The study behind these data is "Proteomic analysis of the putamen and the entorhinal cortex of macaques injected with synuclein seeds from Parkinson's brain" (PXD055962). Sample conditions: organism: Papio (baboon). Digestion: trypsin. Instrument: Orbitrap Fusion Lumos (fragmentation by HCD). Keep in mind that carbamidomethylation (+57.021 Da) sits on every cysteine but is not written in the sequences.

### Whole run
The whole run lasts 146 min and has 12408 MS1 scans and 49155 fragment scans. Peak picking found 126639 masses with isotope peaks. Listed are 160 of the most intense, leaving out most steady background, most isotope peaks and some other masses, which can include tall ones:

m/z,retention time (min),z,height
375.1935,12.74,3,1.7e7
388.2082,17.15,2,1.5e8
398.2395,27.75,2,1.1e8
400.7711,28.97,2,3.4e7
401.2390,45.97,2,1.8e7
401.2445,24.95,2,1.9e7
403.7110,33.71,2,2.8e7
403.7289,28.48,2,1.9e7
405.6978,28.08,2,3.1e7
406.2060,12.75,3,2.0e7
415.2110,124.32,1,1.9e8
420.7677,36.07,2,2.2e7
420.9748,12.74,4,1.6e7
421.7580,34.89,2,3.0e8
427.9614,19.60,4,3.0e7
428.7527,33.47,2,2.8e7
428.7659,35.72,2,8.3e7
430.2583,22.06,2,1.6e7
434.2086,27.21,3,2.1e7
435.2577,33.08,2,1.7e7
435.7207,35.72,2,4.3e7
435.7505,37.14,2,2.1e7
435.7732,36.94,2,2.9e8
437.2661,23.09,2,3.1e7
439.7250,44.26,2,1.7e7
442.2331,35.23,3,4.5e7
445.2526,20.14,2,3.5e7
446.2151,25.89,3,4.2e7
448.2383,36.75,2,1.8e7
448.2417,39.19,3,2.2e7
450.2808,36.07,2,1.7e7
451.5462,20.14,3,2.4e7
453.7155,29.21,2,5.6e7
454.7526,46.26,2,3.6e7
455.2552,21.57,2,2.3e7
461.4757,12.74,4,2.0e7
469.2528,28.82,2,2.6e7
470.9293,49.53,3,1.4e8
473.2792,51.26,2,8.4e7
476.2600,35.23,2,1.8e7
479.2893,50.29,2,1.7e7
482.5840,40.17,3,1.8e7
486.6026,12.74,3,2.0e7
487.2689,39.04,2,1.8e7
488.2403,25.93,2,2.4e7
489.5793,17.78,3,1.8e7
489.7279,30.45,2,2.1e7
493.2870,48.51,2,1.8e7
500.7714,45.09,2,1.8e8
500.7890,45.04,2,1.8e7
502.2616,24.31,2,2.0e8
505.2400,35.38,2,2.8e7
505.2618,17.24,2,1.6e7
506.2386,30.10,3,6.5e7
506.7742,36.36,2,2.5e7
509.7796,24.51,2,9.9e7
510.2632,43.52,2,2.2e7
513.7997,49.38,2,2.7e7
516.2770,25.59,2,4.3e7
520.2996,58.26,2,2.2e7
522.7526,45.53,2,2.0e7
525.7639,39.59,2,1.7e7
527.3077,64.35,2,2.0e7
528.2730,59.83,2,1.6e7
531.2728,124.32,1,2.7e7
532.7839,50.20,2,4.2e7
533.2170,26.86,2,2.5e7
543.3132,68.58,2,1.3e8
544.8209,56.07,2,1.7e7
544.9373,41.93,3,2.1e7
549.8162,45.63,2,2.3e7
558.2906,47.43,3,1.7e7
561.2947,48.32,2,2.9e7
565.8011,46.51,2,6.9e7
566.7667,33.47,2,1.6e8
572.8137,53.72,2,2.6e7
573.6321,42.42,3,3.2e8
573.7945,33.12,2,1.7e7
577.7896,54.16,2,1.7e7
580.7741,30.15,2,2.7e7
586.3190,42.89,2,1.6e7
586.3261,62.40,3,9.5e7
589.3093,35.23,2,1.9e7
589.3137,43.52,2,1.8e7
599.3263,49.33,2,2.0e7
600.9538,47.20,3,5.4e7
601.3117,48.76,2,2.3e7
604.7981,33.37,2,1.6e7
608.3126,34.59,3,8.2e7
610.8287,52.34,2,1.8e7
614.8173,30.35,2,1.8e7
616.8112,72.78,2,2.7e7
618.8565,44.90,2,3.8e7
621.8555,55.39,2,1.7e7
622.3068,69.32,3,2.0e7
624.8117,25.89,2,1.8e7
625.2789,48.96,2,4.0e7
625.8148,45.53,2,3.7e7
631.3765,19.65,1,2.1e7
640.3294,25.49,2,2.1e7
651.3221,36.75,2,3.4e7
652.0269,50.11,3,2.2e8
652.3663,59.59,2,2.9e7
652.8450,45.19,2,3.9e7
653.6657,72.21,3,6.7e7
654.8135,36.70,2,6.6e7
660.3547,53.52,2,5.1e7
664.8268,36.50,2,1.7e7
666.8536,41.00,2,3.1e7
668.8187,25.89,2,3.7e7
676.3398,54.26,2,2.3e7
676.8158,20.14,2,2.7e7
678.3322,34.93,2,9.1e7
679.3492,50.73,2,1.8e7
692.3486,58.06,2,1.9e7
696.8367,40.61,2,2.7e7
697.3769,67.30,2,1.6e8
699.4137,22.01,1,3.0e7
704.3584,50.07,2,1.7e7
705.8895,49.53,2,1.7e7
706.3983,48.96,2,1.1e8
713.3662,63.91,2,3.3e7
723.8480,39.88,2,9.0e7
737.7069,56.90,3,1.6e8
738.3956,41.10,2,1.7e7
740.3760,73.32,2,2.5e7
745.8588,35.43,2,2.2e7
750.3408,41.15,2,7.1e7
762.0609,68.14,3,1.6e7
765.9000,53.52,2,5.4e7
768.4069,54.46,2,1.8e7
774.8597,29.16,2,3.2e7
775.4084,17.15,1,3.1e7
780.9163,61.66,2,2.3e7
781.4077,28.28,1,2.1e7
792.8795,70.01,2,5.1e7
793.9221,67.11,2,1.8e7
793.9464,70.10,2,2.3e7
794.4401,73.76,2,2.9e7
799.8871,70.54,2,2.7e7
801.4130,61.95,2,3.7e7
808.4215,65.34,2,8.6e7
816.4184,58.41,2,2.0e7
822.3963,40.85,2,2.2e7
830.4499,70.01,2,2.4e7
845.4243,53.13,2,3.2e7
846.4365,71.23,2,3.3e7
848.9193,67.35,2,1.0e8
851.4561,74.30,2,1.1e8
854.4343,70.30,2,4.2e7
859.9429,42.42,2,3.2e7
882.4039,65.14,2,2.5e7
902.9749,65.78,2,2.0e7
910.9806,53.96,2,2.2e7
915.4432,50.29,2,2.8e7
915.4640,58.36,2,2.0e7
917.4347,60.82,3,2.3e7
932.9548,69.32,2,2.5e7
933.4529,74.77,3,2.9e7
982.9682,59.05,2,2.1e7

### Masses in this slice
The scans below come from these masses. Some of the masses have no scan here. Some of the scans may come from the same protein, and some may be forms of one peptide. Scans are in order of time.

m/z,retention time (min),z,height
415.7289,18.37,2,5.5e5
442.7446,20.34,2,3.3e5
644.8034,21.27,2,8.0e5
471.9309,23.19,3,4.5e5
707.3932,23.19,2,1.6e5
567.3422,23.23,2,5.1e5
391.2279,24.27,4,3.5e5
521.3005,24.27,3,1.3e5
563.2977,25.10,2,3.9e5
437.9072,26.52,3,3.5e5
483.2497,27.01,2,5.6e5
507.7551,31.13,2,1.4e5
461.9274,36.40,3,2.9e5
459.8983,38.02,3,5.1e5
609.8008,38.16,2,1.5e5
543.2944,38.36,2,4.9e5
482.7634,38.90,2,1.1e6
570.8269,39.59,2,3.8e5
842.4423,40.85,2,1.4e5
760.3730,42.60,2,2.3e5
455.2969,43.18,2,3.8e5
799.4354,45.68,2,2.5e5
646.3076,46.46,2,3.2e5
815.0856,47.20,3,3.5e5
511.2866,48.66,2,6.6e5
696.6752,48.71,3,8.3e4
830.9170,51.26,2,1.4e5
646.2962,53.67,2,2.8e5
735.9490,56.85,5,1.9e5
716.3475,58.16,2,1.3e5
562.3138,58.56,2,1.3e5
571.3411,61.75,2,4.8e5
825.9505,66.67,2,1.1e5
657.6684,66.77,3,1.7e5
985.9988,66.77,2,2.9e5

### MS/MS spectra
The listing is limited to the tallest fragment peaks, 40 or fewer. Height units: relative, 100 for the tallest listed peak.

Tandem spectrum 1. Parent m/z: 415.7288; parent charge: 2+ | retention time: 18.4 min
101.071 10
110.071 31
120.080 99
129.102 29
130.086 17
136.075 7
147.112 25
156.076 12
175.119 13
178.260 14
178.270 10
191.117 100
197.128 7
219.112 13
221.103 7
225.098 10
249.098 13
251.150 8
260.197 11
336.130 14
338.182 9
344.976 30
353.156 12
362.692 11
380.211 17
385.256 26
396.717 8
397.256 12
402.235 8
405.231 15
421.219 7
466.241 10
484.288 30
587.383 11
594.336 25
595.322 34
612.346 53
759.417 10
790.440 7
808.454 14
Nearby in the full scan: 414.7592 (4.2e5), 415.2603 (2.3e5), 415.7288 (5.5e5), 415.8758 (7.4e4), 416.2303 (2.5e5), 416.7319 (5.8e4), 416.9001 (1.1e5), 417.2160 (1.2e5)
Identified fragments: y(1) at 147.112; y(2) at 260.197; y(3) at 397.256; y(4) at 484.288; y(5) at 612.346; y(6) at 759.417; y(6)++ at 380.211; b(2) at 219.112; y(1)-H2O at 129.102; y(1)-NH3 at 130.086; y(5)-H2O at 594.336; y(5)-NH3 at 595.322; a(2) at 191.117; internal-SH at 225.098; internal-HL at 251.150; internal-SHL at 338.182; internal-QSH at 353.156; internal-QSHL at 466.241; immonium Q at 101.071; immonium H at 110.071; immonium F at 120.080
Peptide candidates:
1) AFQSHLK, secure
From: Synaptojanin-1 (SYNJ1, A0A2I3MT38, Papio anubis)

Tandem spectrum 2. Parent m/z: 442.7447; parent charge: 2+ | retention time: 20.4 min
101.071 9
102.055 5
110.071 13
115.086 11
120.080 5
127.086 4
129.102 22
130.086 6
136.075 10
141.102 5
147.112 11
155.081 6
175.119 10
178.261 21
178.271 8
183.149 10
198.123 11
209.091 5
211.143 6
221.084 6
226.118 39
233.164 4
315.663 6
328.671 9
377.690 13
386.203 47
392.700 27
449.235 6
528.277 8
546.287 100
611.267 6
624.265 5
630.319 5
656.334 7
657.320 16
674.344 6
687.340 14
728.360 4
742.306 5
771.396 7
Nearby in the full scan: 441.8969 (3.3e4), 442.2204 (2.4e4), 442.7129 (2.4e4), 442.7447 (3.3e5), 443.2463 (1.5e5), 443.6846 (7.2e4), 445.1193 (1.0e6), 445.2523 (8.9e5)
Identified fragments: y(1) at 147.112; y(5) at 449.235; y(6) at 546.287; y(7) at 674.344; y(8) at 771.396; y(8)++ at 386.203; b(2) at 211.143; y(1)-H2O at 129.102; y(1)-NH3 at 130.086; y(6)-H2O at 528.277; y(7)-H2O at 656.334; y(7)-NH3 at 657.320; y(7)-H2O++ at 328.671; y(8)-NH3++ at 377.690; a(2) at 183.149; internal-PQ-CO at 198.123; internal-PQ at 226.118; immonium Q at 101.071
Peptide candidates:
1) LPQPSGTGK, secure
From: Zinc finger C2HC domain-containing protein 1A (ZC2HC1A, A0A096MW25, Papio anubis)

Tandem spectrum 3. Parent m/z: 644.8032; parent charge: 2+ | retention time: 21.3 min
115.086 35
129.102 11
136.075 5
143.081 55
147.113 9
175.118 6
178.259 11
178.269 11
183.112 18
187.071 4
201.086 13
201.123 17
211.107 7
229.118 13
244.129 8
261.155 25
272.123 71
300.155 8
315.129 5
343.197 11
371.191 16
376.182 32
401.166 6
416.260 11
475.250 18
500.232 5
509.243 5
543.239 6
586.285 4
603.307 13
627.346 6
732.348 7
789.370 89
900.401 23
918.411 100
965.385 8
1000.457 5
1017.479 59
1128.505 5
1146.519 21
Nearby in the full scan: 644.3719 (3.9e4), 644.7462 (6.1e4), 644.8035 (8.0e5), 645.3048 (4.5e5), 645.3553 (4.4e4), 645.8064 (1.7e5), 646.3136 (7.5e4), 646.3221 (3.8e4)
Identified fragments: y(1) at 147.113; y(2) at 261.155; y(3) at 376.182; y(4) at 475.250; y(5) at 603.307; y(6) at 732.348; y(7) at 789.370; y(8) at 918.411; y(9) at 1017.479; y(9)++ at 509.243; y(10) at 1146.519; b(2) at 143.081; b(3) at 272.123; b(4) at 371.191; b(5) at 500.232; y(1)-H2O at 129.102; y(5)-NH3 at 586.285; y(8)-H2O at 900.401; y(9)-NH3 at 1000.457; y(10)-H2O at 1128.505; a(2) at 115.086; a(3) at 244.129; a(4) at 343.197; internal-EG at 187.071; internal-AE at 201.086; internal-EV-CO at 201.123; internal-EV-H2O at 211.107; internal-EV at 229.118; internal-AEV at 300.155; internal-GEQ at 315.129
Peptide candidates:
1) AAEVEGEQVDNK, secure
From: Mitochondrial proton/calcium exchanger protein (LETM1, A0A096NFH9, Papio anubis)

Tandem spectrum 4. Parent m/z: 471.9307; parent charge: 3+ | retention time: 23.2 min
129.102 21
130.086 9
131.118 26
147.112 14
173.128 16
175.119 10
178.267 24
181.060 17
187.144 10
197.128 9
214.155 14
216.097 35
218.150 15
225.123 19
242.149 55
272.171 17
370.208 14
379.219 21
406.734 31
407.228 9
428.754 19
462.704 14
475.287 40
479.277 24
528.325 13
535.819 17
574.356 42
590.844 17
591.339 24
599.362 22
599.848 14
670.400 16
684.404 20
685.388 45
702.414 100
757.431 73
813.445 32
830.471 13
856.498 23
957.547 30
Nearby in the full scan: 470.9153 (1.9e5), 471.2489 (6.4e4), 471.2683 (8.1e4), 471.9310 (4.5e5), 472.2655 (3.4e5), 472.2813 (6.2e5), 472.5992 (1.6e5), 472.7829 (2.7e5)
Identified fragments: y(1) at 175.119; y(2) at 272.171; y(4) at 528.325; y(5) at 599.362; y(6) at 670.400; y(7) at 757.431; y(7)++ at 379.219; y(8) at 856.498; y(8)++ at 428.754; y(9) at 957.547; y(9)++ at 479.277; y(10)++ at 535.819; y(11)++ at 599.848; b(2) at 216.097; y(11)-H2O++ at 590.844; y(11)-NH3++ at 591.339; internal-QQL at 370.208
Peptide candidates:
1) SQQLTVSAAQKPR, secure
From: Synaptic Ras GTPase activating protein 1 (SYNGAP1, A0A2I3M6K6, Papio anubis)

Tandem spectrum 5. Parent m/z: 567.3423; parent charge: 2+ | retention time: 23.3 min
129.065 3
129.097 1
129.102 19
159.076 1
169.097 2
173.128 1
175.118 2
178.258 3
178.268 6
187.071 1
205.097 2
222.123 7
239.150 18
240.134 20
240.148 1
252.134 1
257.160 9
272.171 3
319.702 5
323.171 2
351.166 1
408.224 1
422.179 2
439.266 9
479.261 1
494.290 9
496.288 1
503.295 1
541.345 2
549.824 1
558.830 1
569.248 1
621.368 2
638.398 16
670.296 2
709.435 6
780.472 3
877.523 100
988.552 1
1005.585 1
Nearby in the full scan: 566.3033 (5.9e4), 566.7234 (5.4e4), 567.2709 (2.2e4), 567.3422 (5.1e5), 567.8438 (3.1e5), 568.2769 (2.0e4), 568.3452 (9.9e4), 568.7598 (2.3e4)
Identified fragments: y(1) at 175.118; y(5) at 541.345; y(6) at 638.398; y(6)++ at 319.702; y(7) at 709.435; y(8) at 780.472; y(9) at 877.523; y(9)++ at 439.266; y(10) at 1005.585; y(10)++ at 503.295; b(2) at 257.160; b(5) at 496.288; y(6)-NH3 at 621.368; y(10)-NH3 at 988.552; b(2)-H2O at 239.150; b(2)-NH3 at 240.134; b(4)-NH3 at 408.224; b(5)-NH3 at 479.261; prec-NH3++ at 558.830; internal-PA at 169.097
Peptide candidates:
1) KQPAAPPAVVR, secure
From: Myelin associated oligodendrocyte basic protein (MOBP, A0A096NCQ3, Papio anubis)

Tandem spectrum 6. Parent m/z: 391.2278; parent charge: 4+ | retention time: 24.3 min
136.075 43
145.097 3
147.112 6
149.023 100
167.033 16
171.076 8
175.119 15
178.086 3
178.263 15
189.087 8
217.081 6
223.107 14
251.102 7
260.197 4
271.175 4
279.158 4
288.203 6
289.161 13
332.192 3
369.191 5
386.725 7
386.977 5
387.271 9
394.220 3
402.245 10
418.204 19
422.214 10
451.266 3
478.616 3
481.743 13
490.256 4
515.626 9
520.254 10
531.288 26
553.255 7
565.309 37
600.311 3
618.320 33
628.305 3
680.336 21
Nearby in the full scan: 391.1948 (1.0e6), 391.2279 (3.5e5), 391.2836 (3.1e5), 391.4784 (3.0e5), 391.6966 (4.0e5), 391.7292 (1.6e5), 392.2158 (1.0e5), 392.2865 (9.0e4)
Identified fragments: y(1) at 175.119; y(2) at 288.203; y(3) at 387.271; y(12)+++ at 478.616; b(8)++ at 490.256; y(2)-NH3 at 271.175; b(6)-NH3++ at 369.191; b(8)-NH3++ at 481.743; prec-H2O++++ at 386.725; prec-H2O++++ isotope at 386.977
Peptide candidates:
1) QSERPRPQPVVLR, probable
From: Synaptic Ras GTPase activating protein 1 (SYNGAP1, A0A2I3M6K6, Papio anubis)

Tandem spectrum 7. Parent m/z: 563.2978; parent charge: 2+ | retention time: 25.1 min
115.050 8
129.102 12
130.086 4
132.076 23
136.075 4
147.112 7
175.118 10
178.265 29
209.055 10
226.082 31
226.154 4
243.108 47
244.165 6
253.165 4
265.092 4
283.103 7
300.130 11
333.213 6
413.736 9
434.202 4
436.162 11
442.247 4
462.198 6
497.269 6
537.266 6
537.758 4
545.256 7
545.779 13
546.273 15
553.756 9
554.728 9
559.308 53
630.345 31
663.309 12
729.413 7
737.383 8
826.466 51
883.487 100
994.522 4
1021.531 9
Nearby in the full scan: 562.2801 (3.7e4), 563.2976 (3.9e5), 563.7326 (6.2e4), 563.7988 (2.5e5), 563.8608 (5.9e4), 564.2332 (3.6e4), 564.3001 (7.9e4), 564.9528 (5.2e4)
Identified fragments: y(1) at 147.112; y(3) at 333.213; y(5) at 559.308; y(6) at 630.345; y(7) at 729.413; y(8) at 826.466; y(8)++ at 413.736; y(9) at 883.487; y(9)++ at 442.247; b(2) at 243.108; b(3) at 300.130; y(1)-H2O at 129.102; y(1)-NH3 at 130.086; y(10)-NH3 at 994.522; y(10)-H2O++ at 497.269; b(2)-NH3 at 226.082; b(3)-NH3 at 283.103
Peptide candidates:
1) NQGPVAPESVK, secure
From: Microtubule associated protein 6 (MAP6, A0A8I5NZJ8, Papio anubis)

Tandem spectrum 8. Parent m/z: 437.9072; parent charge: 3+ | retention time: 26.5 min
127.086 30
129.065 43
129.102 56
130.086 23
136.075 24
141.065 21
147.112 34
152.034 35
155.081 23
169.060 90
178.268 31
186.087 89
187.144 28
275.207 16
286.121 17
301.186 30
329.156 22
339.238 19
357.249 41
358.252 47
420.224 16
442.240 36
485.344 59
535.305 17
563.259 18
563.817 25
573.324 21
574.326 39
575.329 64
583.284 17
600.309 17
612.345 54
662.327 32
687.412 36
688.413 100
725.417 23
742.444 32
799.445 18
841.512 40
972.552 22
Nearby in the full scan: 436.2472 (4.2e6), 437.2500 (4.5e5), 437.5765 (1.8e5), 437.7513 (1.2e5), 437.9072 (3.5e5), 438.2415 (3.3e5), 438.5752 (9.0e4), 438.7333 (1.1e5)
Identified fragments: y(1) at 147.112; y(2) at 275.207; y(4) at 485.344; y(6) at 742.444; y(7) at 841.512; y(8) at 972.552; y(9)++ at 535.305; y(10)++ at 563.817; b(2) at 186.087; y(1)-H2O at 129.102; y(1)-NH3 at 130.086; y(6)-NH3 at 725.417; b(2)-NH3 at 169.060; internal-GPM at 286.121; internal-PLK at 339.238
Peptide candidates:
1) GQGPMVQEPLKK, secure
From: Microtubule associated protein 6 (MAP6, A0A8I5NZJ8, Papio anubis)

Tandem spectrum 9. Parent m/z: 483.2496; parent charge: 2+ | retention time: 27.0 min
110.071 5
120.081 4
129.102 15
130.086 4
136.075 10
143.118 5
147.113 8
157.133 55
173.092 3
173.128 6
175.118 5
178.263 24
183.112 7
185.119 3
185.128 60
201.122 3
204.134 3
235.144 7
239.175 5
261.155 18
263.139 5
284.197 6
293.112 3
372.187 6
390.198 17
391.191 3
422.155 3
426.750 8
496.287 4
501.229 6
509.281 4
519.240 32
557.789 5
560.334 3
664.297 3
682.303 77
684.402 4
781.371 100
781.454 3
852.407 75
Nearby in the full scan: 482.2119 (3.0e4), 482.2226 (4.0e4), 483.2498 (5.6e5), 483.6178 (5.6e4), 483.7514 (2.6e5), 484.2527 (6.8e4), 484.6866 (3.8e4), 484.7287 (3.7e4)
Identified fragments: y(1) at 147.113; y(2) at 204.134; y(3) at 261.155; y(4) at 390.198; y(5) at 519.240; y(6) at 682.303; y(7) at 781.371; y(7)++ at 391.191; y(8) at 852.407; b(2) at 185.128; b(3) at 284.197; y(1)-H2O at 129.102; y(1)-NH3 at 130.086; y(4)-H2O at 372.187; y(5)-H2O at 501.229; y(6)-H2O at 664.297; a(2) at 157.133; internal-VY-CO at 235.144; internal-VY at 263.139; internal-YE at 293.112; internal-YEE at 422.155; immonium Y at 136.075
Peptide candidates:
1) IAVYEEGGK, secure
From: 1-phosphatidylinositol 4,5-bisphosphate phosphodiesterase (PLCB1, A0A096NVH5, Papio anubis)

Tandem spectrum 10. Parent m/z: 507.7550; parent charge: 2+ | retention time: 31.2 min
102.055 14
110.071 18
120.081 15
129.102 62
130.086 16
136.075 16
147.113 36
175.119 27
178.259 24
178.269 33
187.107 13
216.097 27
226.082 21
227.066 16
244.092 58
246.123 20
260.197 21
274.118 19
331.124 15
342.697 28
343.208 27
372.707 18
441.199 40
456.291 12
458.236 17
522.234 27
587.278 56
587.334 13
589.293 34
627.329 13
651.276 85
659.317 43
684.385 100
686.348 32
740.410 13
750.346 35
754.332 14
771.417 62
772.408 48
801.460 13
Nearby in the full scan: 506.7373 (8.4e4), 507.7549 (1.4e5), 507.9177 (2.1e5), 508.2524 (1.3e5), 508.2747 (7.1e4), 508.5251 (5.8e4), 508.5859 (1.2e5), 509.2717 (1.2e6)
Identified fragments: y(1) at 175.119; y(3) at 343.208; y(4) at 456.291; y(5) at 587.334; y(6) at 684.385; y(6)++ at 342.697; y(7) at 771.417; b(2) at 244.092; b(3) at 331.124; b(2)-H2O at 226.082; b(2)-NH3 at 227.066; a(2) at 216.097; immonium E at 102.055
Peptide candidates:
1) NESPMIPAR, secure
From: Microtubule associated protein 6 (MAP6, A0A8I5NZJ8, Papio anubis)

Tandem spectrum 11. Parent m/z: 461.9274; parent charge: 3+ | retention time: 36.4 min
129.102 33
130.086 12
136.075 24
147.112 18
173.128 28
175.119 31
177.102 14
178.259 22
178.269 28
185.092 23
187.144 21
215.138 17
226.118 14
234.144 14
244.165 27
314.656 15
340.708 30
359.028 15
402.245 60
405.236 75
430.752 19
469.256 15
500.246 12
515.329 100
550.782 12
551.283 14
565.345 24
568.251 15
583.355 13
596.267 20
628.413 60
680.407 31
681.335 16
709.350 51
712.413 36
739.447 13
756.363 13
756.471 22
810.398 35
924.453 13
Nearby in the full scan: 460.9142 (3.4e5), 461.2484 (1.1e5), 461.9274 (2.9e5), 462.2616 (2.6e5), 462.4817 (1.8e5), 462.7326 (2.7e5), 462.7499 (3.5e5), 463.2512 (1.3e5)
Identified fragments: y(1) at 175.119; y(3) at 402.245; y(4) at 515.329; y(5) at 628.413; y(6) at 756.471; b(4) at 500.246; b(5)++ at 314.656; b(6) at 756.363; y(6)-NH3 at 739.447; b(2)-H2O at 226.118
Peptide candidates:
1) DKQQQQLLNLR, secure
From: 1-phosphatidylinositol 4,5-bisphosphate phosphodiesterase (PLCB1, A0A096NVH5, Papio anubis)
Probably mixed in: DPFAHLPK, charge 2, m/z 462.75; its peaks: y(1) at 147.112; y(2) at 244.165; y(5) at 565.345; b(5) at 568.251; b(6) at 681.335; y(6) at 712.413

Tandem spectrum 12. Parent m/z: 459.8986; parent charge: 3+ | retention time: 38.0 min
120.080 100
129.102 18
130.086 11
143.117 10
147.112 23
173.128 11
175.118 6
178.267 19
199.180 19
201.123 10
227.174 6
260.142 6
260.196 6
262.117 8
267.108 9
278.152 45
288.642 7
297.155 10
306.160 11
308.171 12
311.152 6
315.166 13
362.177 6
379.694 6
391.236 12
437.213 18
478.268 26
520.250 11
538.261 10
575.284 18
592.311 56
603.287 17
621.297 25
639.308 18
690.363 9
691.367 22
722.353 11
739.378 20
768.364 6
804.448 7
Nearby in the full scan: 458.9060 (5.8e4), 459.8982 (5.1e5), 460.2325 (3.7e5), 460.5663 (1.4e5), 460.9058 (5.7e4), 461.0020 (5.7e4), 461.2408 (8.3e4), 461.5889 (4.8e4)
Identified fragments: y(1) at 147.112; y(2) at 278.152; y(3) at 391.236; y(4) at 478.268; y(5) at 592.311; y(6) at 739.378; b(3) at 308.171; b(4) at 437.213; b(5) at 538.261; b(6) at 639.308; y(1)-H2O at 129.102; y(1)-NH3 at 130.086; y(2)-H2O at 260.142; y(5)-NH3 at 575.284; y(6)-NH3 at 722.353; b(5)-H2O at 520.250; b(6)-H2O at 621.297; b(6)-H2O++ at 311.152; b(7)-H2O at 768.364; a(2) at 143.117; internal-SI-CO at 173.128; internal-SI at 201.123; internal-FN at 262.117; internal-HE at 267.108; internal-NSI-H2O at 297.155; internal-NSI at 315.166; immonium F at 120.080
Peptide candidates:
1) GIHETTFNSIMK, secure
From: Actin, cytoplasmic 1 (ACTB, A0A096NAA6, Papio anubis)

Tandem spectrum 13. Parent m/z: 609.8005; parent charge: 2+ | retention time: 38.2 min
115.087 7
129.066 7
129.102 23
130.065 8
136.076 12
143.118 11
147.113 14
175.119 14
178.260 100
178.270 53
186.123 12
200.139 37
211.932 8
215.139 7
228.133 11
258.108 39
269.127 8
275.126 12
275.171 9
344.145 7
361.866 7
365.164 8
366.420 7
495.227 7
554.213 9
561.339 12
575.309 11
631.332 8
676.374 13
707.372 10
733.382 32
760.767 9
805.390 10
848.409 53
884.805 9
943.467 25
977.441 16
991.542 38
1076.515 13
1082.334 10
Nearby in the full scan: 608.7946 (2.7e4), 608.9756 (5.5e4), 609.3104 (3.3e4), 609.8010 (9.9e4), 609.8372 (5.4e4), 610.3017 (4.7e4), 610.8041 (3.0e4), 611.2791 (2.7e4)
Identified fragments: y(1) at 175.119; y(5) at 561.339; y(7) at 733.382; y(8) at 848.409; y(10) at 1076.515; b(3) at 258.108; a(2) at 115.087; internal-DLD at 344.145
Peptide candidates:
1) AADLDGDLTATR, secure
From: Reticulocalbin-1 (A0A2I3MHB3, Papio anubis)

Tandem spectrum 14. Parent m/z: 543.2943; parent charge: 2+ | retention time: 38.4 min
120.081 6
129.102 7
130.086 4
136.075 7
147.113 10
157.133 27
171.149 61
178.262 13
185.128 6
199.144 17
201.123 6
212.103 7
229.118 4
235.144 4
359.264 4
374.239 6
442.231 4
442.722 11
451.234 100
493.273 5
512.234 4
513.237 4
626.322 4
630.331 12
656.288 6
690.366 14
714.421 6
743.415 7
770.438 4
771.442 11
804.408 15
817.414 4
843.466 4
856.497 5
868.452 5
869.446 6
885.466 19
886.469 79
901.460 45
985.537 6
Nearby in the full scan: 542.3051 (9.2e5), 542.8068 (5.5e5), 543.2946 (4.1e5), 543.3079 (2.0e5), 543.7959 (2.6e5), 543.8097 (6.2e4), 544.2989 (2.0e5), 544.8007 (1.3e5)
Identified fragments: y(1) at 147.113; y(3) at 359.264; y(6) at 690.366; y(7) at 804.408; y(8) at 901.460; y(8)++ at 451.234; b(2) at 185.128; y(1)-H2O at 129.102; y(1)-NH3 at 130.086; y(8)-H2O++ at 442.231; y(8)-NH3++ at 442.722; a(2) at 157.133; internal-DL-CO at 201.123; internal-PN at 212.103; internal-DL at 229.118; internal-PNSEDL at 656.288
Peptide candidates:
1) ALPNSEDLVK, secure
From: Dynamin-like GTPase OPA1, mitochondrial (OPA1, A0A096N7T0, Papio anubis)

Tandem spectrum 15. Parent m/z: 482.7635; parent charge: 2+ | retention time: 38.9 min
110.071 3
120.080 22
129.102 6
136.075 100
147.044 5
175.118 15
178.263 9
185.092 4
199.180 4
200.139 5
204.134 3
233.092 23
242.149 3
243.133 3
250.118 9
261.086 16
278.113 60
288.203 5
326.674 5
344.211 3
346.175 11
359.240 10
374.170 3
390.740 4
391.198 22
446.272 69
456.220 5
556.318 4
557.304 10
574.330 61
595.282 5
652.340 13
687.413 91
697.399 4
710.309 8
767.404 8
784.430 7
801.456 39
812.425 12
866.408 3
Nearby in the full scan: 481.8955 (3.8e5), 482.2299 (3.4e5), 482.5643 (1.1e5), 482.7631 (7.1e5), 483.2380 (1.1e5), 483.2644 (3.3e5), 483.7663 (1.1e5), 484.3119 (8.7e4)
Identified fragments: y(1) at 175.118; y(2) at 288.203; y(3) at 359.240; y(4) at 446.272; y(5) at 574.330; y(6) at 687.413; y(6)++ at 344.211; y(7) at 801.456; b(2) at 278.113; b(3) at 391.198; y(5)-H2O at 556.318; y(5)-NH3 at 557.304; y(7)-NH3 at 784.430; b(2)-NH3 at 261.086; b(3)-NH3 at 374.170; a(2) at 250.118; internal-LQ at 242.149; immonium Y at 136.075
Peptide candidates:
1) YNLQSALR, secure
From: Contactin associated protein 1 (CNTNAP1, A0A096P5U7, Papio anubis)

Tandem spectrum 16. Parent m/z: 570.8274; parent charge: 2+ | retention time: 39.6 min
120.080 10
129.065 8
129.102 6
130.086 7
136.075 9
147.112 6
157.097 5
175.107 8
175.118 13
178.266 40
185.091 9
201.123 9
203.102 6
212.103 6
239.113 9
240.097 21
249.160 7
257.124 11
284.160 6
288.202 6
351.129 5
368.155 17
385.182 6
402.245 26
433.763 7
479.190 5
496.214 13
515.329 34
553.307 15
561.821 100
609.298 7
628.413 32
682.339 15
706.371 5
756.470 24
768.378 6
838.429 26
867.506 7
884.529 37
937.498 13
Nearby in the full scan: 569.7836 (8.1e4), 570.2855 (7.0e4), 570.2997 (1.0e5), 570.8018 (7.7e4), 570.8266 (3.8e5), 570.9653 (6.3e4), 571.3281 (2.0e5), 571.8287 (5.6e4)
Compared with scan 11, the neutral mass is about 243.12 Da lighter. The peaks in common include scan 11's y(1), y(3), y(4), y(5) and y(6). Moved by the same mass: scan 11's b(4) to 257.124 (b(2) here).
Identified fragments: y(1) at 175.118; y(2) at 288.202; y(3) at 402.245; y(4) at 515.329; y(5) at 628.413; y(6) at 756.470; y(7) at 884.529; b(2) at 257.124; b(3) at 385.182; y(7)-NH3 at 867.506; b(2)-H2O at 239.113; b(2)-NH3 at 240.097; b(3)-NH3 at 368.155; b(4)-NH3 at 496.214; b(5)-NH3 at 609.298; prec-H2O++ at 561.821
Peptide candidates:
1) QQQQLLNLR, secure
From: 1-phosphatidylinositol 4,5-bisphosphate phosphodiesterase (PLCB1, A0A096NVH5, Papio anubis)

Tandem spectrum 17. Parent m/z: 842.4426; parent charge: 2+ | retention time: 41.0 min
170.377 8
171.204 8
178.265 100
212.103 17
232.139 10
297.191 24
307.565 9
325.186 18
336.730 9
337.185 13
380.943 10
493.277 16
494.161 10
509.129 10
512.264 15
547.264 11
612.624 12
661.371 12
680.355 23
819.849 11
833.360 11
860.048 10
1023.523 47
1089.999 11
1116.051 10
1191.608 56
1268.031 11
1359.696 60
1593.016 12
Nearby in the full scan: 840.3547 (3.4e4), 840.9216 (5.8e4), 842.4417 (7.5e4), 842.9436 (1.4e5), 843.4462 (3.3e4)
Identified fragments: y(11) at 1023.523; y(11)++ at 512.264; y(13) at 1191.608; y(15) at 1359.696; y(15)++ at 680.355; b(3) at 212.103; b(4) at 325.186; b(6) at 493.277; b(8) at 661.371; a(4) at 297.191; internal-PAPA at 337.185
Peptide candidates:
1) PGGLPAPAPGPTSSPGPAR, uncertain
From: Tetratricopeptide repeat domain 9B (TTC9B, A0A8I5NIR5, Papio anubis), if the peptide is right

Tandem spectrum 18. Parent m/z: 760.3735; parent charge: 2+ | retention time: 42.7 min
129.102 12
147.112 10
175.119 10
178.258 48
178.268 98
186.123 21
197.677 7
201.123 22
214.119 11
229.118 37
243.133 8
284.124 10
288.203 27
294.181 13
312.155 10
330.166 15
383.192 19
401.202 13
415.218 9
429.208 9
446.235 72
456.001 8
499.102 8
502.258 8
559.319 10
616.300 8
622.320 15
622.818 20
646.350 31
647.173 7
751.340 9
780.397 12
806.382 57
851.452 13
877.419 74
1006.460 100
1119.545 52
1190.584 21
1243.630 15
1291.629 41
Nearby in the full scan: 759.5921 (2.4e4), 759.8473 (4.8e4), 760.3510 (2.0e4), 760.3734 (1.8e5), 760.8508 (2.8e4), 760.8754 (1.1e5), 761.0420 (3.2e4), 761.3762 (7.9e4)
Identified fragments: y(1) at 175.119; y(4) at 446.235; y(5) at 559.319; y(6) at 646.350; y(7) at 806.382; y(8) at 877.419; y(9) at 1006.460; y(10) at 1119.545; y(11) at 1190.584; y(12) at 1291.629; b(2) at 229.118; b(3) at 330.166; b(4) at 401.202; y(4)-NH3 at 429.208; b(3)-H2O at 312.155; b(4)-H2O at 383.192; a(2) at 201.123; internal-LE at 243.133; internal-ETAL at 415.218
Peptide candidates:
1) VETALEACSLPSSR, secure
From: 1-phosphatidylinositol 4,5-bisphosphate phosphodiesterase (PLCB1, A0A096NVH5, Papio anubis)

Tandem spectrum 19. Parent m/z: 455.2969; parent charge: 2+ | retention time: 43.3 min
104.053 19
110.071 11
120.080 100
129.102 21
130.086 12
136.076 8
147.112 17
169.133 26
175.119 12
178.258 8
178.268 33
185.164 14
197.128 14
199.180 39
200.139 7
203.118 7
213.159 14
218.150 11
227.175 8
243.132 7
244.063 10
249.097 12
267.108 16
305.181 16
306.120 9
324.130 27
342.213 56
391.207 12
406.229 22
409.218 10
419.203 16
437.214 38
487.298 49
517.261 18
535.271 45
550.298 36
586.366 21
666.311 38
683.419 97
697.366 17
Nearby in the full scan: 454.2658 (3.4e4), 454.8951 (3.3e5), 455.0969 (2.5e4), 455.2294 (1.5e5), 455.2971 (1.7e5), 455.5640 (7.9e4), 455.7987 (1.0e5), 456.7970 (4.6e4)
Identified fragments: y(1) at 175.119; y(4) at 487.298; y(5) at 586.366; y(6) at 683.419; y(6)++ at 342.213; b(2) at 227.175; a(2) at 199.180
Peptide candidates:
1) ILPVQAIR, probable
From: 1-phosphatidylinositol 4,5-bisphosphate phosphodiesterase (PLCB1, A0A096NVH5, Papio anubis)

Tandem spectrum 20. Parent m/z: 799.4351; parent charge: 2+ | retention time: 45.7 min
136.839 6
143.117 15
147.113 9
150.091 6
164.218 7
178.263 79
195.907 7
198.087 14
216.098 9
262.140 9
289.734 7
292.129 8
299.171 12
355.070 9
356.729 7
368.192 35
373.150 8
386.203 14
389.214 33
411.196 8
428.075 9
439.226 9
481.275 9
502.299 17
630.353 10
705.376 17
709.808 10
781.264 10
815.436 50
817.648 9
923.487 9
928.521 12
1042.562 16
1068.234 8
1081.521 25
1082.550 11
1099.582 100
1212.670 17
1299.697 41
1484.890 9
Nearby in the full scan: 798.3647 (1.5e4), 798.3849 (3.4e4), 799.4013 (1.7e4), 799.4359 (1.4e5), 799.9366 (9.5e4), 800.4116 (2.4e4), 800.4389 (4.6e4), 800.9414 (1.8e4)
Identified fragments: y(1) at 147.113; y(4) at 389.214; y(5) at 502.299; y(6) at 630.353; y(8) at 815.436; y(9) at 928.521; y(10) at 1042.562; y(11) at 1099.582; y(12) at 1212.670; y(13) at 1299.697; b(3) at 299.171; b(4) at 386.203; y(11)-NH3 at 1082.550; y(14)-H2O++ at 705.376; b(4)-H2O at 368.192; b(5)-H2O at 481.275; a(2) at 143.117; internal-QS-H2O at 198.087; internal-QS at 216.098
Peptide candidates:
1) AVQSIGNLGQQLGQGK, secure
From: RAS protein activator like 1 (RASAL1, A0A096NEB0, Papio anubis)

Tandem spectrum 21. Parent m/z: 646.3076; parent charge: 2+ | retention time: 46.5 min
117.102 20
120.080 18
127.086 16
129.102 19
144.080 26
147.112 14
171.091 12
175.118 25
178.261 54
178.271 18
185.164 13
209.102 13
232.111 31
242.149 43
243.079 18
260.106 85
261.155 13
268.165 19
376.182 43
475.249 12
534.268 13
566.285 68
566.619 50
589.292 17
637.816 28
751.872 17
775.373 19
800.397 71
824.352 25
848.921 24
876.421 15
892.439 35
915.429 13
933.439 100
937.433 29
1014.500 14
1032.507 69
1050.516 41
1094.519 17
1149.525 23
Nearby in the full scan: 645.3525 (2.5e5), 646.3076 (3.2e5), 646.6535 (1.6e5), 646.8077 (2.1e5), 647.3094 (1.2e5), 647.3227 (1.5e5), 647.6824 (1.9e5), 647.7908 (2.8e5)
Identified fragments: y(1) at 147.112; y(3) at 261.155; y(4) at 376.182; y(5) at 475.249; y(6) at 589.292; y(7) at 775.373; y(8) at 876.421; y(9) at 933.439; y(10) at 1032.507; b(2) at 260.106; y(1)-H2O at 129.102; y(9)-H2O at 915.429; y(10)-H2O at 1014.500; a(2) at 232.111
Peptide candidates:
1) VCVGTWNVN[Deamidated]GGK, secure
From: Synaptojanin-1 (SYNJ1, A0A2I3MT38, Papio anubis)

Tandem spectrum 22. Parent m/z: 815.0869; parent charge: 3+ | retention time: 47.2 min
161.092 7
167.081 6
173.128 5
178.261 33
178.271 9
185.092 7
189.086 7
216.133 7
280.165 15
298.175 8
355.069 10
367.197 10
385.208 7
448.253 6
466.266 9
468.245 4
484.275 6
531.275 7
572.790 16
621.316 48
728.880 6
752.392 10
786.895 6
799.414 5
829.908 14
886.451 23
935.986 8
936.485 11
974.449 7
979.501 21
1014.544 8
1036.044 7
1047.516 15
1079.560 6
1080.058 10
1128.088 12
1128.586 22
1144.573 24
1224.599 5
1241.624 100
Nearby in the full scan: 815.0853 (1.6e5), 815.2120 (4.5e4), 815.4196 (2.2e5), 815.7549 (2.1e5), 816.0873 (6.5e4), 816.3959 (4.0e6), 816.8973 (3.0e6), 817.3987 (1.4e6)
Identified fragments: y(9) at 1047.516; y(10) at 1144.573; y(10)++ at 572.790; y(11) at 1241.624; y(11)++ at 621.316; y(13)++ at 728.880; y(15)++ at 829.908; y(16)++ at 886.451; y(17)++ at 935.986; y(18)++ at 979.501; y(19)++ at 1036.044; y(20)++ at 1079.560; y(21)++ at 1128.088; y(21)+++ at 752.392; b(2) at 189.086; y(11)-NH3 at 1224.599; b(5)-H2O at 468.245; a(2) at 161.092; internal-PS-H2O at 167.081; internal-PS at 185.092; internal-SK at 216.133; internal-PSL-H2O at 280.165; internal-PSL at 298.175; internal-PSLS at 385.208; internal-PSLSV at 484.275; y(17)++ isotope at 936.485; y(20)++ isotope at 1080.058; y(21)++ isotope at 1128.586
Peptide candidates:
1) STPSLSVLSDSKPPPSTYQQAPR, secure
From: Actin binding LIM protein family member 2 (ABLIM2, A0A2I3M5U4, Papio anubis)

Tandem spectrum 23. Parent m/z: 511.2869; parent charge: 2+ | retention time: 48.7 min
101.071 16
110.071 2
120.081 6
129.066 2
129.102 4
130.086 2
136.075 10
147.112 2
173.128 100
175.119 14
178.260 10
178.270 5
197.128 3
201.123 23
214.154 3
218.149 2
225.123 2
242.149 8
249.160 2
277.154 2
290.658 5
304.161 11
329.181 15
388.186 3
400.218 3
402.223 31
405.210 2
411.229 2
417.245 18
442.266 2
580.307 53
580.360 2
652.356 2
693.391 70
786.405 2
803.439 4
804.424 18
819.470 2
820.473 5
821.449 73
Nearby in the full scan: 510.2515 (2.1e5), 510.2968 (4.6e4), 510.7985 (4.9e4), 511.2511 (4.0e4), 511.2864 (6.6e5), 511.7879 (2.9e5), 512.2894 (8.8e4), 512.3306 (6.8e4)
Identified fragments: y(1) at 175.119; y(2) at 304.161; y(3) at 417.245; y(4) at 580.307; y(4)++ at 290.658; y(5) at 693.391; y(6) at 821.449; y(6)++ at 411.229; b(2) at 201.123; b(3) at 329.181; b(4) at 442.266; y(3)-NH3 at 400.218; y(6)-H2O at 803.439; y(6)-NH3 at 804.424; y(6)-H2O++ at 402.223; a(2) at 173.128; internal-LQ-CO at 214.154; internal-LQ at 242.149; internal-LY-CO at 249.160; internal-LY at 277.154; internal-QLY at 405.210; immonium Q at 101.071; immonium Y at 136.075
Peptide candidates:
1) SLQLYLER, secure
From: Enoyl-CoA delta isomerase 1, mitochondrial (ECI1, A0A8I5N556, Papio anubis)

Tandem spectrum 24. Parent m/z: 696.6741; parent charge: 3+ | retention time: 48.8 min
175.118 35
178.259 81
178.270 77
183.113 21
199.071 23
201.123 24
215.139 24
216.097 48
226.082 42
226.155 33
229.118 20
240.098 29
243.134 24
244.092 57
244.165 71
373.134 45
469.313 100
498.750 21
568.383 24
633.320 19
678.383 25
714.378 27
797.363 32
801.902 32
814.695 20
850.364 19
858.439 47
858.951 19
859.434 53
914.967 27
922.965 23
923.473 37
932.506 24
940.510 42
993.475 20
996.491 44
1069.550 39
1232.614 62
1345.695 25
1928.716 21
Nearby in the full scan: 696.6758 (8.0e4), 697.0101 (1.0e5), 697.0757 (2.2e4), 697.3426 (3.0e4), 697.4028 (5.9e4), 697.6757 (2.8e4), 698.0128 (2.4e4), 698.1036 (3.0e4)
Identified fragments: y(2) at 244.165; y(4) at 469.313; y(5) at 568.383; y(8) at 940.510; y(9) at 1069.550; y(10) at 1232.614; y(11) at 1345.695; y(13)++ at 801.902; y(14)++ at 858.439; y(15)++ at 922.965; b(2) at 244.092; b(3) at 373.134; y(2)-H2O at 226.155; y(8)-NH3 at 923.473; b(2)-H2O at 226.082; a(2) at 216.097; internal-EV-CO at 201.123; internal-EL-CO at 215.139; internal-EV at 229.118; internal-EL at 243.134
Peptide candidates:
1) NEELEQLYEDQEVPKPK, secure
From: Pyridoxine-5'-phosphate oxidase (PNPO, A0A096P410, Papio anubis)

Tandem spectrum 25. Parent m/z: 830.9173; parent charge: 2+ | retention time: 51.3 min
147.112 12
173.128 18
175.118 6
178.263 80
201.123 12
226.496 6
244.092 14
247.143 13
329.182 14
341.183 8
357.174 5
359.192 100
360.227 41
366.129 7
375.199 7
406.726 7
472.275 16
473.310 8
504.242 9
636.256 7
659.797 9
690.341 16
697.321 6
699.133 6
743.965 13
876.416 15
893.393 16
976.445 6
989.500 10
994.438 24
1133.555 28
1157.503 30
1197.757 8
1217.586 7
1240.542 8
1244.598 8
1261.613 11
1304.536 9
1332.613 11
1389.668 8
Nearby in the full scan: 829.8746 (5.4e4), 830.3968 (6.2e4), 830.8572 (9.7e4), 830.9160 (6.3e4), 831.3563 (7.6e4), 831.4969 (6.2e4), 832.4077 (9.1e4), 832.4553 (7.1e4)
Identified fragments: y(1) at 147.112; y(4) at 375.199; y(5) at 504.242; y(7) at 690.341; y(8) at 876.416; y(9) at 989.500; y(11) at 1133.555; y(12) at 1261.613; y(14) at 1389.668; b(2) at 201.123; b(4) at 329.182; y(12)-NH3 at 1244.598; a(2) at 173.128; internal-EGG at 244.092
Peptide candidates:
1) SLAGAQGSLWSVEGGNK, secure
From: Prenylcysteine oxidase 1 like (PCYOX1L, A0A8I5NK03, Papio anubis)

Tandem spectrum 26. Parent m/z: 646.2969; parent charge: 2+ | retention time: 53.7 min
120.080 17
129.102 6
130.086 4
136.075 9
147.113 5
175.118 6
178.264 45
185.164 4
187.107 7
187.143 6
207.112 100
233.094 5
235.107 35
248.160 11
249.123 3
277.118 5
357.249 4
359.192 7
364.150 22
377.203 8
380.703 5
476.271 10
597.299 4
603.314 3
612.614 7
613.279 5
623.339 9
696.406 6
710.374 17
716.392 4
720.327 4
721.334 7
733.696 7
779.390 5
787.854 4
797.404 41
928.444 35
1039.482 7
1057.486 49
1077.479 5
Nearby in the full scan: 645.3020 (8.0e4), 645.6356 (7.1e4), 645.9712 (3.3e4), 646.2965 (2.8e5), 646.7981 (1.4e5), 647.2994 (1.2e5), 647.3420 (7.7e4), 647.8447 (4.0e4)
Identified fragments: y(1) at 147.113; y(2) at 248.160; y(3) at 377.203; y(4) at 476.271; y(5) at 623.339; y(6) at 710.374; y(7) at 797.404; y(8) at 928.444; y(9) at 1057.486; b(2) at 235.107; b(3) at 364.150; y(1)-H2O at 129.102; y(1)-NH3 at 130.086; y(3)-H2O at 359.192; y(7)-H2O at 779.390; y(9)-H2O at 1039.482; a(2) at 207.112; internal-FE-CO at 249.123; internal-FE at 277.118; immonium F at 120.080
Peptide candidates:
1) SFEMSSFVETK, secure
From: 1-phosphatidylinositol 4,5-bisphosphate phosphodiesterase (PLCB1, A0A096NVH5, Papio anubis)

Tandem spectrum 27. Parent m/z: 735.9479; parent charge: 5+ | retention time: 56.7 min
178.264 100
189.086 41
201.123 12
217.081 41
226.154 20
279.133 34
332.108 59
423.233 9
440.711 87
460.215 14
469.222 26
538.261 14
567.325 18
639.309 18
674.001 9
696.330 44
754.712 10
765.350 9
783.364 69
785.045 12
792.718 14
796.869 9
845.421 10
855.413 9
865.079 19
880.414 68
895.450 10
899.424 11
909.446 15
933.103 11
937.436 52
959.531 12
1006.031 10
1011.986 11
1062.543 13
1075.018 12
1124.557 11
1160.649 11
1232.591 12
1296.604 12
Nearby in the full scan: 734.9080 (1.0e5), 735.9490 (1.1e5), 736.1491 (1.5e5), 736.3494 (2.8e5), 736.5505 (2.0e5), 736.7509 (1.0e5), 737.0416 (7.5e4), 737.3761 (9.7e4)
Identified fragments: y(3) at 423.233; y(4) at 538.261; y(5) at 639.309; y(6) at 696.330; y(7) at 783.364; y(8) at 880.414; y(8)++ at 440.711; y(9) at 937.436; y(9)++ at 469.222; b(2) at 217.081; b(3) at 332.108; b(25)++ at 1296.604; y(7)-H2O at 765.350; y(9)-H2O++ at 460.215; a(2) at 189.086; internal-LS at 201.123; internal-PK at 226.154
Peptide candidates:
1) SEDLSSGVPKPPAASILHSHSYSDEFGPSGTDFTR, probable
From: Synaptic Ras GTPase activating protein 1 (SYNGAP1, A0A2I3M6K6, Papio anubis)

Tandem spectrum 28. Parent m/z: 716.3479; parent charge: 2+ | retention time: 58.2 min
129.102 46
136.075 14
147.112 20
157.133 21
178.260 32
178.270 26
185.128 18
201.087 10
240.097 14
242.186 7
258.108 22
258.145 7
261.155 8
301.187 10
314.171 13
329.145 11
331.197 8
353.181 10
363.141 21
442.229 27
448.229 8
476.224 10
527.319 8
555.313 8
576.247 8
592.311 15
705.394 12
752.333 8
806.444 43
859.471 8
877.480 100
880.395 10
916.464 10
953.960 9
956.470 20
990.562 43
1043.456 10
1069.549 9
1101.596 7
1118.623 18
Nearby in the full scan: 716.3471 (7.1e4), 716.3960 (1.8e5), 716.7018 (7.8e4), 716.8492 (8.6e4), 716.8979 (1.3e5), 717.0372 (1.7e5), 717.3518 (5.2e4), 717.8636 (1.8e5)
Identified fragments: y(1) at 147.112; y(7) at 956.470; y(8) at 1069.549; b(3) at 363.141; b(4) at 476.224; b(6) at 752.333; b(7) at 880.395; b(8) at 1043.456; y(1)-H2O at 129.102; y(2)-H2O at 258.145; a(4) at 448.229; immonium Y at 136.075
Peptide candidates:
1) [Gln->pyro-Glu]-QNHLFEQYLEK, secure
From: Cysteine--tRNA ligase, cytoplasmic (CARS1, A0A096MQQ8, Papio anubis)
Probably mixed in: LAEQIATLCATLK, charge 2, m/z 716.40; its peaks: b(2) at 185.128; b(3) at 314.171; b(4) at 442.229; b(5) at 555.313; y(5) at 592.311; y(6) at 705.394; y(7) at 806.444; y(8) at 877.480; y(9) at 990.562; y(10) at 1118.623

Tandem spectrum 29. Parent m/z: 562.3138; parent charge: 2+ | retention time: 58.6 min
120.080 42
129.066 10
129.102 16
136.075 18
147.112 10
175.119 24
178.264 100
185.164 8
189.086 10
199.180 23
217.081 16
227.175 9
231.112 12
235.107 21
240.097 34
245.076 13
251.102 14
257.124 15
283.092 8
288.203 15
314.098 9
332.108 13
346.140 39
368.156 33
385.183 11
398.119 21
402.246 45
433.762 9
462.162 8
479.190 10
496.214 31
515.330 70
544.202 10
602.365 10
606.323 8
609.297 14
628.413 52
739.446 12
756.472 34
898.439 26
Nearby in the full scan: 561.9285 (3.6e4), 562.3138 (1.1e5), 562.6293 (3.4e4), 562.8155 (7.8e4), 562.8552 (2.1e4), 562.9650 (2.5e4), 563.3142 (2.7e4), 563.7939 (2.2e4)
Against scan 16, this peptide measures about 17.03 Da lighter. Shared peaks include that scan's y(1), y(2), y(3), y(4), y(5) and y(6). Moved by the same mass: that scan's b(2) to 240.097, b(3) to 368.156.
Identified fragments: y(1) at 175.119; y(2) at 288.203; y(3) at 402.246; y(4) at 515.330; y(5) at 628.413; y(6) at 756.472; b(2) at 240.097; b(3) at 368.156; b(4) at 496.214; b(5) at 609.297; y(6)-NH3 at 739.446; b(4)-NH3 at 479.190; internal-LL-CO at 199.180; internal-LL at 227.175; internal-QQ at 257.124; internal-QQQ at 385.183
Peptide candidates:
1) [Gln->pyro-Glu]-QQQQLLNLR, secure
From: 1-phosphatidylinositol 4,5-bisphosphate phosphodiesterase (PLCB1, A0A096NVH5, Papio anubis)

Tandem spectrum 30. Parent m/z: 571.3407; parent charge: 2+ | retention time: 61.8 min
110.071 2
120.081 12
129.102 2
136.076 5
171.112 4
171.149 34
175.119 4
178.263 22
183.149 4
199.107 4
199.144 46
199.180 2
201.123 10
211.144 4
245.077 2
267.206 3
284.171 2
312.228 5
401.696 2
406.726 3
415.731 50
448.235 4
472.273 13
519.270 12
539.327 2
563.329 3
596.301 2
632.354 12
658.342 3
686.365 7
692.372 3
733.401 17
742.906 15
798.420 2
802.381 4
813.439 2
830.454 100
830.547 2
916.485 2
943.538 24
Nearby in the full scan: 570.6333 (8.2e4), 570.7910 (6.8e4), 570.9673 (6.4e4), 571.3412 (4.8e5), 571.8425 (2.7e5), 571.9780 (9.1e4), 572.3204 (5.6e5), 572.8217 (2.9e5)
Identified fragments: y(1) at 175.119; y(3) at 448.235; y(4) at 519.270; y(5) at 632.354; y(6) at 733.401; y(7) at 830.454; y(7)++ at 415.731; y(8) at 943.538; y(8)++ at 472.273; b(2) at 199.144; b(3) at 312.228; y(7)-H2O++ at 406.726; a(2) at 171.149; internal-PT-CO at 171.112; internal-LP-CO at 183.149; internal-PT at 199.107; internal-LP at 211.144
Peptide candidates:
1) VVLPTLACLR, secure
From: 1-phosphatidylinositol 4,5-bisphosphate phosphodiesterase (PLCB1, A0A096NVH5, Papio anubis)

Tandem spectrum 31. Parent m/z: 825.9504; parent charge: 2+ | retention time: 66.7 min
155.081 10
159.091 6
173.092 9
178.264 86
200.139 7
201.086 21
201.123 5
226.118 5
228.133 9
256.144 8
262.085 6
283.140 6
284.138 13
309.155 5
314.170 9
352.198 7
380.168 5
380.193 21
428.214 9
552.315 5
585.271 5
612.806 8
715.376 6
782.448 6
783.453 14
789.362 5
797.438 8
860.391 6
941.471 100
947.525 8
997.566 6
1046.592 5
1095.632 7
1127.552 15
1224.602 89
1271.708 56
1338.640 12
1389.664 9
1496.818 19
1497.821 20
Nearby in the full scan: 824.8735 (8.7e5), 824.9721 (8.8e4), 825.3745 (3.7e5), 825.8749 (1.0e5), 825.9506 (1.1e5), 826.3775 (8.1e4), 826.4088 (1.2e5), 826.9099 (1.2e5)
Identified fragments: y(9) at 947.525; y(10) at 1046.592; y(13) at 1271.708; y(16) at 1496.818; y(17)++ at 797.438; b(2) at 155.081; b(4) at 309.155; b(5) at 380.193; y(8)-H2O at 782.448; a(5) at 352.198; internal-PGA at 226.118; internal-GAV at 228.133; internal-GAPG at 283.140; y(16) isotope at 1497.821
Peptide candidates:
1) GPPGAPGAVFVLGGEGLR, probable
From: Chronophin (PDXP, A0A096NJX4, Papio anubis)

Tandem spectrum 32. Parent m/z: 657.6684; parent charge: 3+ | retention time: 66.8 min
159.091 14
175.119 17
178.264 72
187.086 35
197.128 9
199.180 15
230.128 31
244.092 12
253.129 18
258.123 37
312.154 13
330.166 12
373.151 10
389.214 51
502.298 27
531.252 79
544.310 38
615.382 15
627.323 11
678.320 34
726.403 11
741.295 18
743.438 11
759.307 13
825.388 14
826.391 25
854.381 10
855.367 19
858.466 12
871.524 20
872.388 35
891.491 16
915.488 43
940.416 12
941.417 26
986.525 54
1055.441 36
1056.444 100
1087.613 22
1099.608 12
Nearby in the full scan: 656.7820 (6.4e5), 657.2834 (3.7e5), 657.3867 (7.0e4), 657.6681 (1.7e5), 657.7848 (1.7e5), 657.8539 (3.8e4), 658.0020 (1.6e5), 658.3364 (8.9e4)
Identified fragments: y(3) at 389.214; y(4) at 502.298; y(5) at 615.382; y(6) at 743.438; y(7) at 858.466; y(8) at 915.488; y(9) at 986.525; y(10) at 1099.608; b(6) at 759.307; b(7) at 872.388; b(6)-H2O at 741.295; b(7)-H2O at 854.381; b(7)-NH3 at 855.367; internal-AGD at 244.092; immonium W at 159.091
Peptide candidates:
1) QQNWDSLIAGDQLINQK, secure
From: Synaptojanin-1 (SYNJ1, A0A2I3MT38, Papio anubis)
Probably mixed in: AWDDFFPGSDR, charge 2, m/z 656.78; its peaks: y(1) at 175.119; b(2) at 258.123; b(3) at 373.151; y(5) at 531.252; y(6) at 678.320; y(7) at 825.388; y(8) at 940.416; y(9) at 1055.441

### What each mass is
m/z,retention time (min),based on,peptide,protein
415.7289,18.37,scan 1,AFQSHLK,SYNJ1
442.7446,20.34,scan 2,LPQPSGTGK,ZC2HC1A
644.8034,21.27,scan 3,AAEVEGEQVDNK,LETM1
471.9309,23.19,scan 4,SQQLTVSAAQKPR,SYNGAP1
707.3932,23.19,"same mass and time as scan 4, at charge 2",SQQLTVSAAQKPR,SYNGAP1
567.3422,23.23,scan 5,KQPAAPPAVVR,MOBP
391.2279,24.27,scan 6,QSERPRPQPVVLR,SYNGAP1
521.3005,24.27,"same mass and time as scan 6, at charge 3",QSERPRPQPVVLR,SYNGAP1
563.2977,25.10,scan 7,NQGPVAPESVK,MAP6
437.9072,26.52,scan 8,GQGPMVQEPLKK,MAP6
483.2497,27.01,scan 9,IAVYEEGGK,PLCB1
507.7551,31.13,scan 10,NESPMIPAR,MAP6
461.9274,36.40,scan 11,DKQQQQLLNLR,PLCB1
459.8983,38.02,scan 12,GIHETTFNSIMK,ACTB
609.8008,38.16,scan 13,AADLDGDLTATR,Reticulocalbin-1 (A0A2I3MHB3)
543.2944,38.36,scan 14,ALPNSEDLVK,OPA1
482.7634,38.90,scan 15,YNLQSALR,CNTNAP1
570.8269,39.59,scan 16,QQQQLLNLR,PLCB1
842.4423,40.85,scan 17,PGGLPAPAPGPTSSPGPAR (uncertain),"TTC9B, if the peptide is right"
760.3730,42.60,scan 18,VETALEACSLPSSR,PLCB1
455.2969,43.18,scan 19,ILPVQAIR,PLCB1
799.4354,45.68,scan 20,AVQSIGNLGQQLGQGK,RASAL1
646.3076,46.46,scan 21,VCVGTWNVN[Deamidated]GGK,SYNJ1
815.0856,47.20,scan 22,STPSLSVLSDSKPPPSTYQQAPR,ABLIM2
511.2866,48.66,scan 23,SLQLYLER,ECI1
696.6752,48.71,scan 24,NEELEQLYEDQEVPKPK,PNPO
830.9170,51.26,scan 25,SLAGAQGSLWSVEGGNK,PCYOX1L
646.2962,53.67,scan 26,SFEMSSFVETK,PLCB1
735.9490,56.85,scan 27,SEDLSSGVPKPPAASILHSHSYSDEFGPSGTDFTR,SYNGAP1
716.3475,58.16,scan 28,[Gln->pyro-Glu]-QNHLFEQYLEK,CARS1
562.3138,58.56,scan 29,[Gln->pyro-Glu]-QQQQLLNLR,PLCB1
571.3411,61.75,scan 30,VVLPTLACLR,PLCB1
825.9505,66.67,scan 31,GPPGAPGAVFVLGGEGLR,PDXP
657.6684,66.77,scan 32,QQNWDSLIAGDQLINQK,SYNJ1
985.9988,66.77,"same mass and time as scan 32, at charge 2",QQNWDSLIAGDQLINQK,SYNJ1

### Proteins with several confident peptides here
- Scans 1, 21 and 32: 3 peptides of Synaptojanin-1 (SYNJ1, A0A2I3MT38, Papio anubis). These scans cover residues 392-398, 613-624 and 826-842 of its 1389 residues.
- Scans 4, 6 and 27: 3 peptides of Synaptic Ras GTPase activating protein 1 (SYNGAP1, A0A2I3M6K6, Papio anubis). These scans cover residues 737-749, 985-1019 and 1073-1085 of its 1345 residues.
- Scans 7, 8 and 10: 3 peptides of Microtubule associated protein 6 (MAP6, A0A8I5NZJ8, Papio anubis). These scans cover residues 474-485, 540-548 and 683-693 of its 792 residues.
- Scans 9, 11, 16, 18, 19, 26, 29 and 30: 7 peptides of 1-phosphatidylinositol 4,5-bisphosphate phosphodiesterase (PLCB1, A0A096NVH5, Papio anubis). These scans cover residues 185-198, 564-574, 737-755, 761-768 and 1010-1020 of its 1216 residues.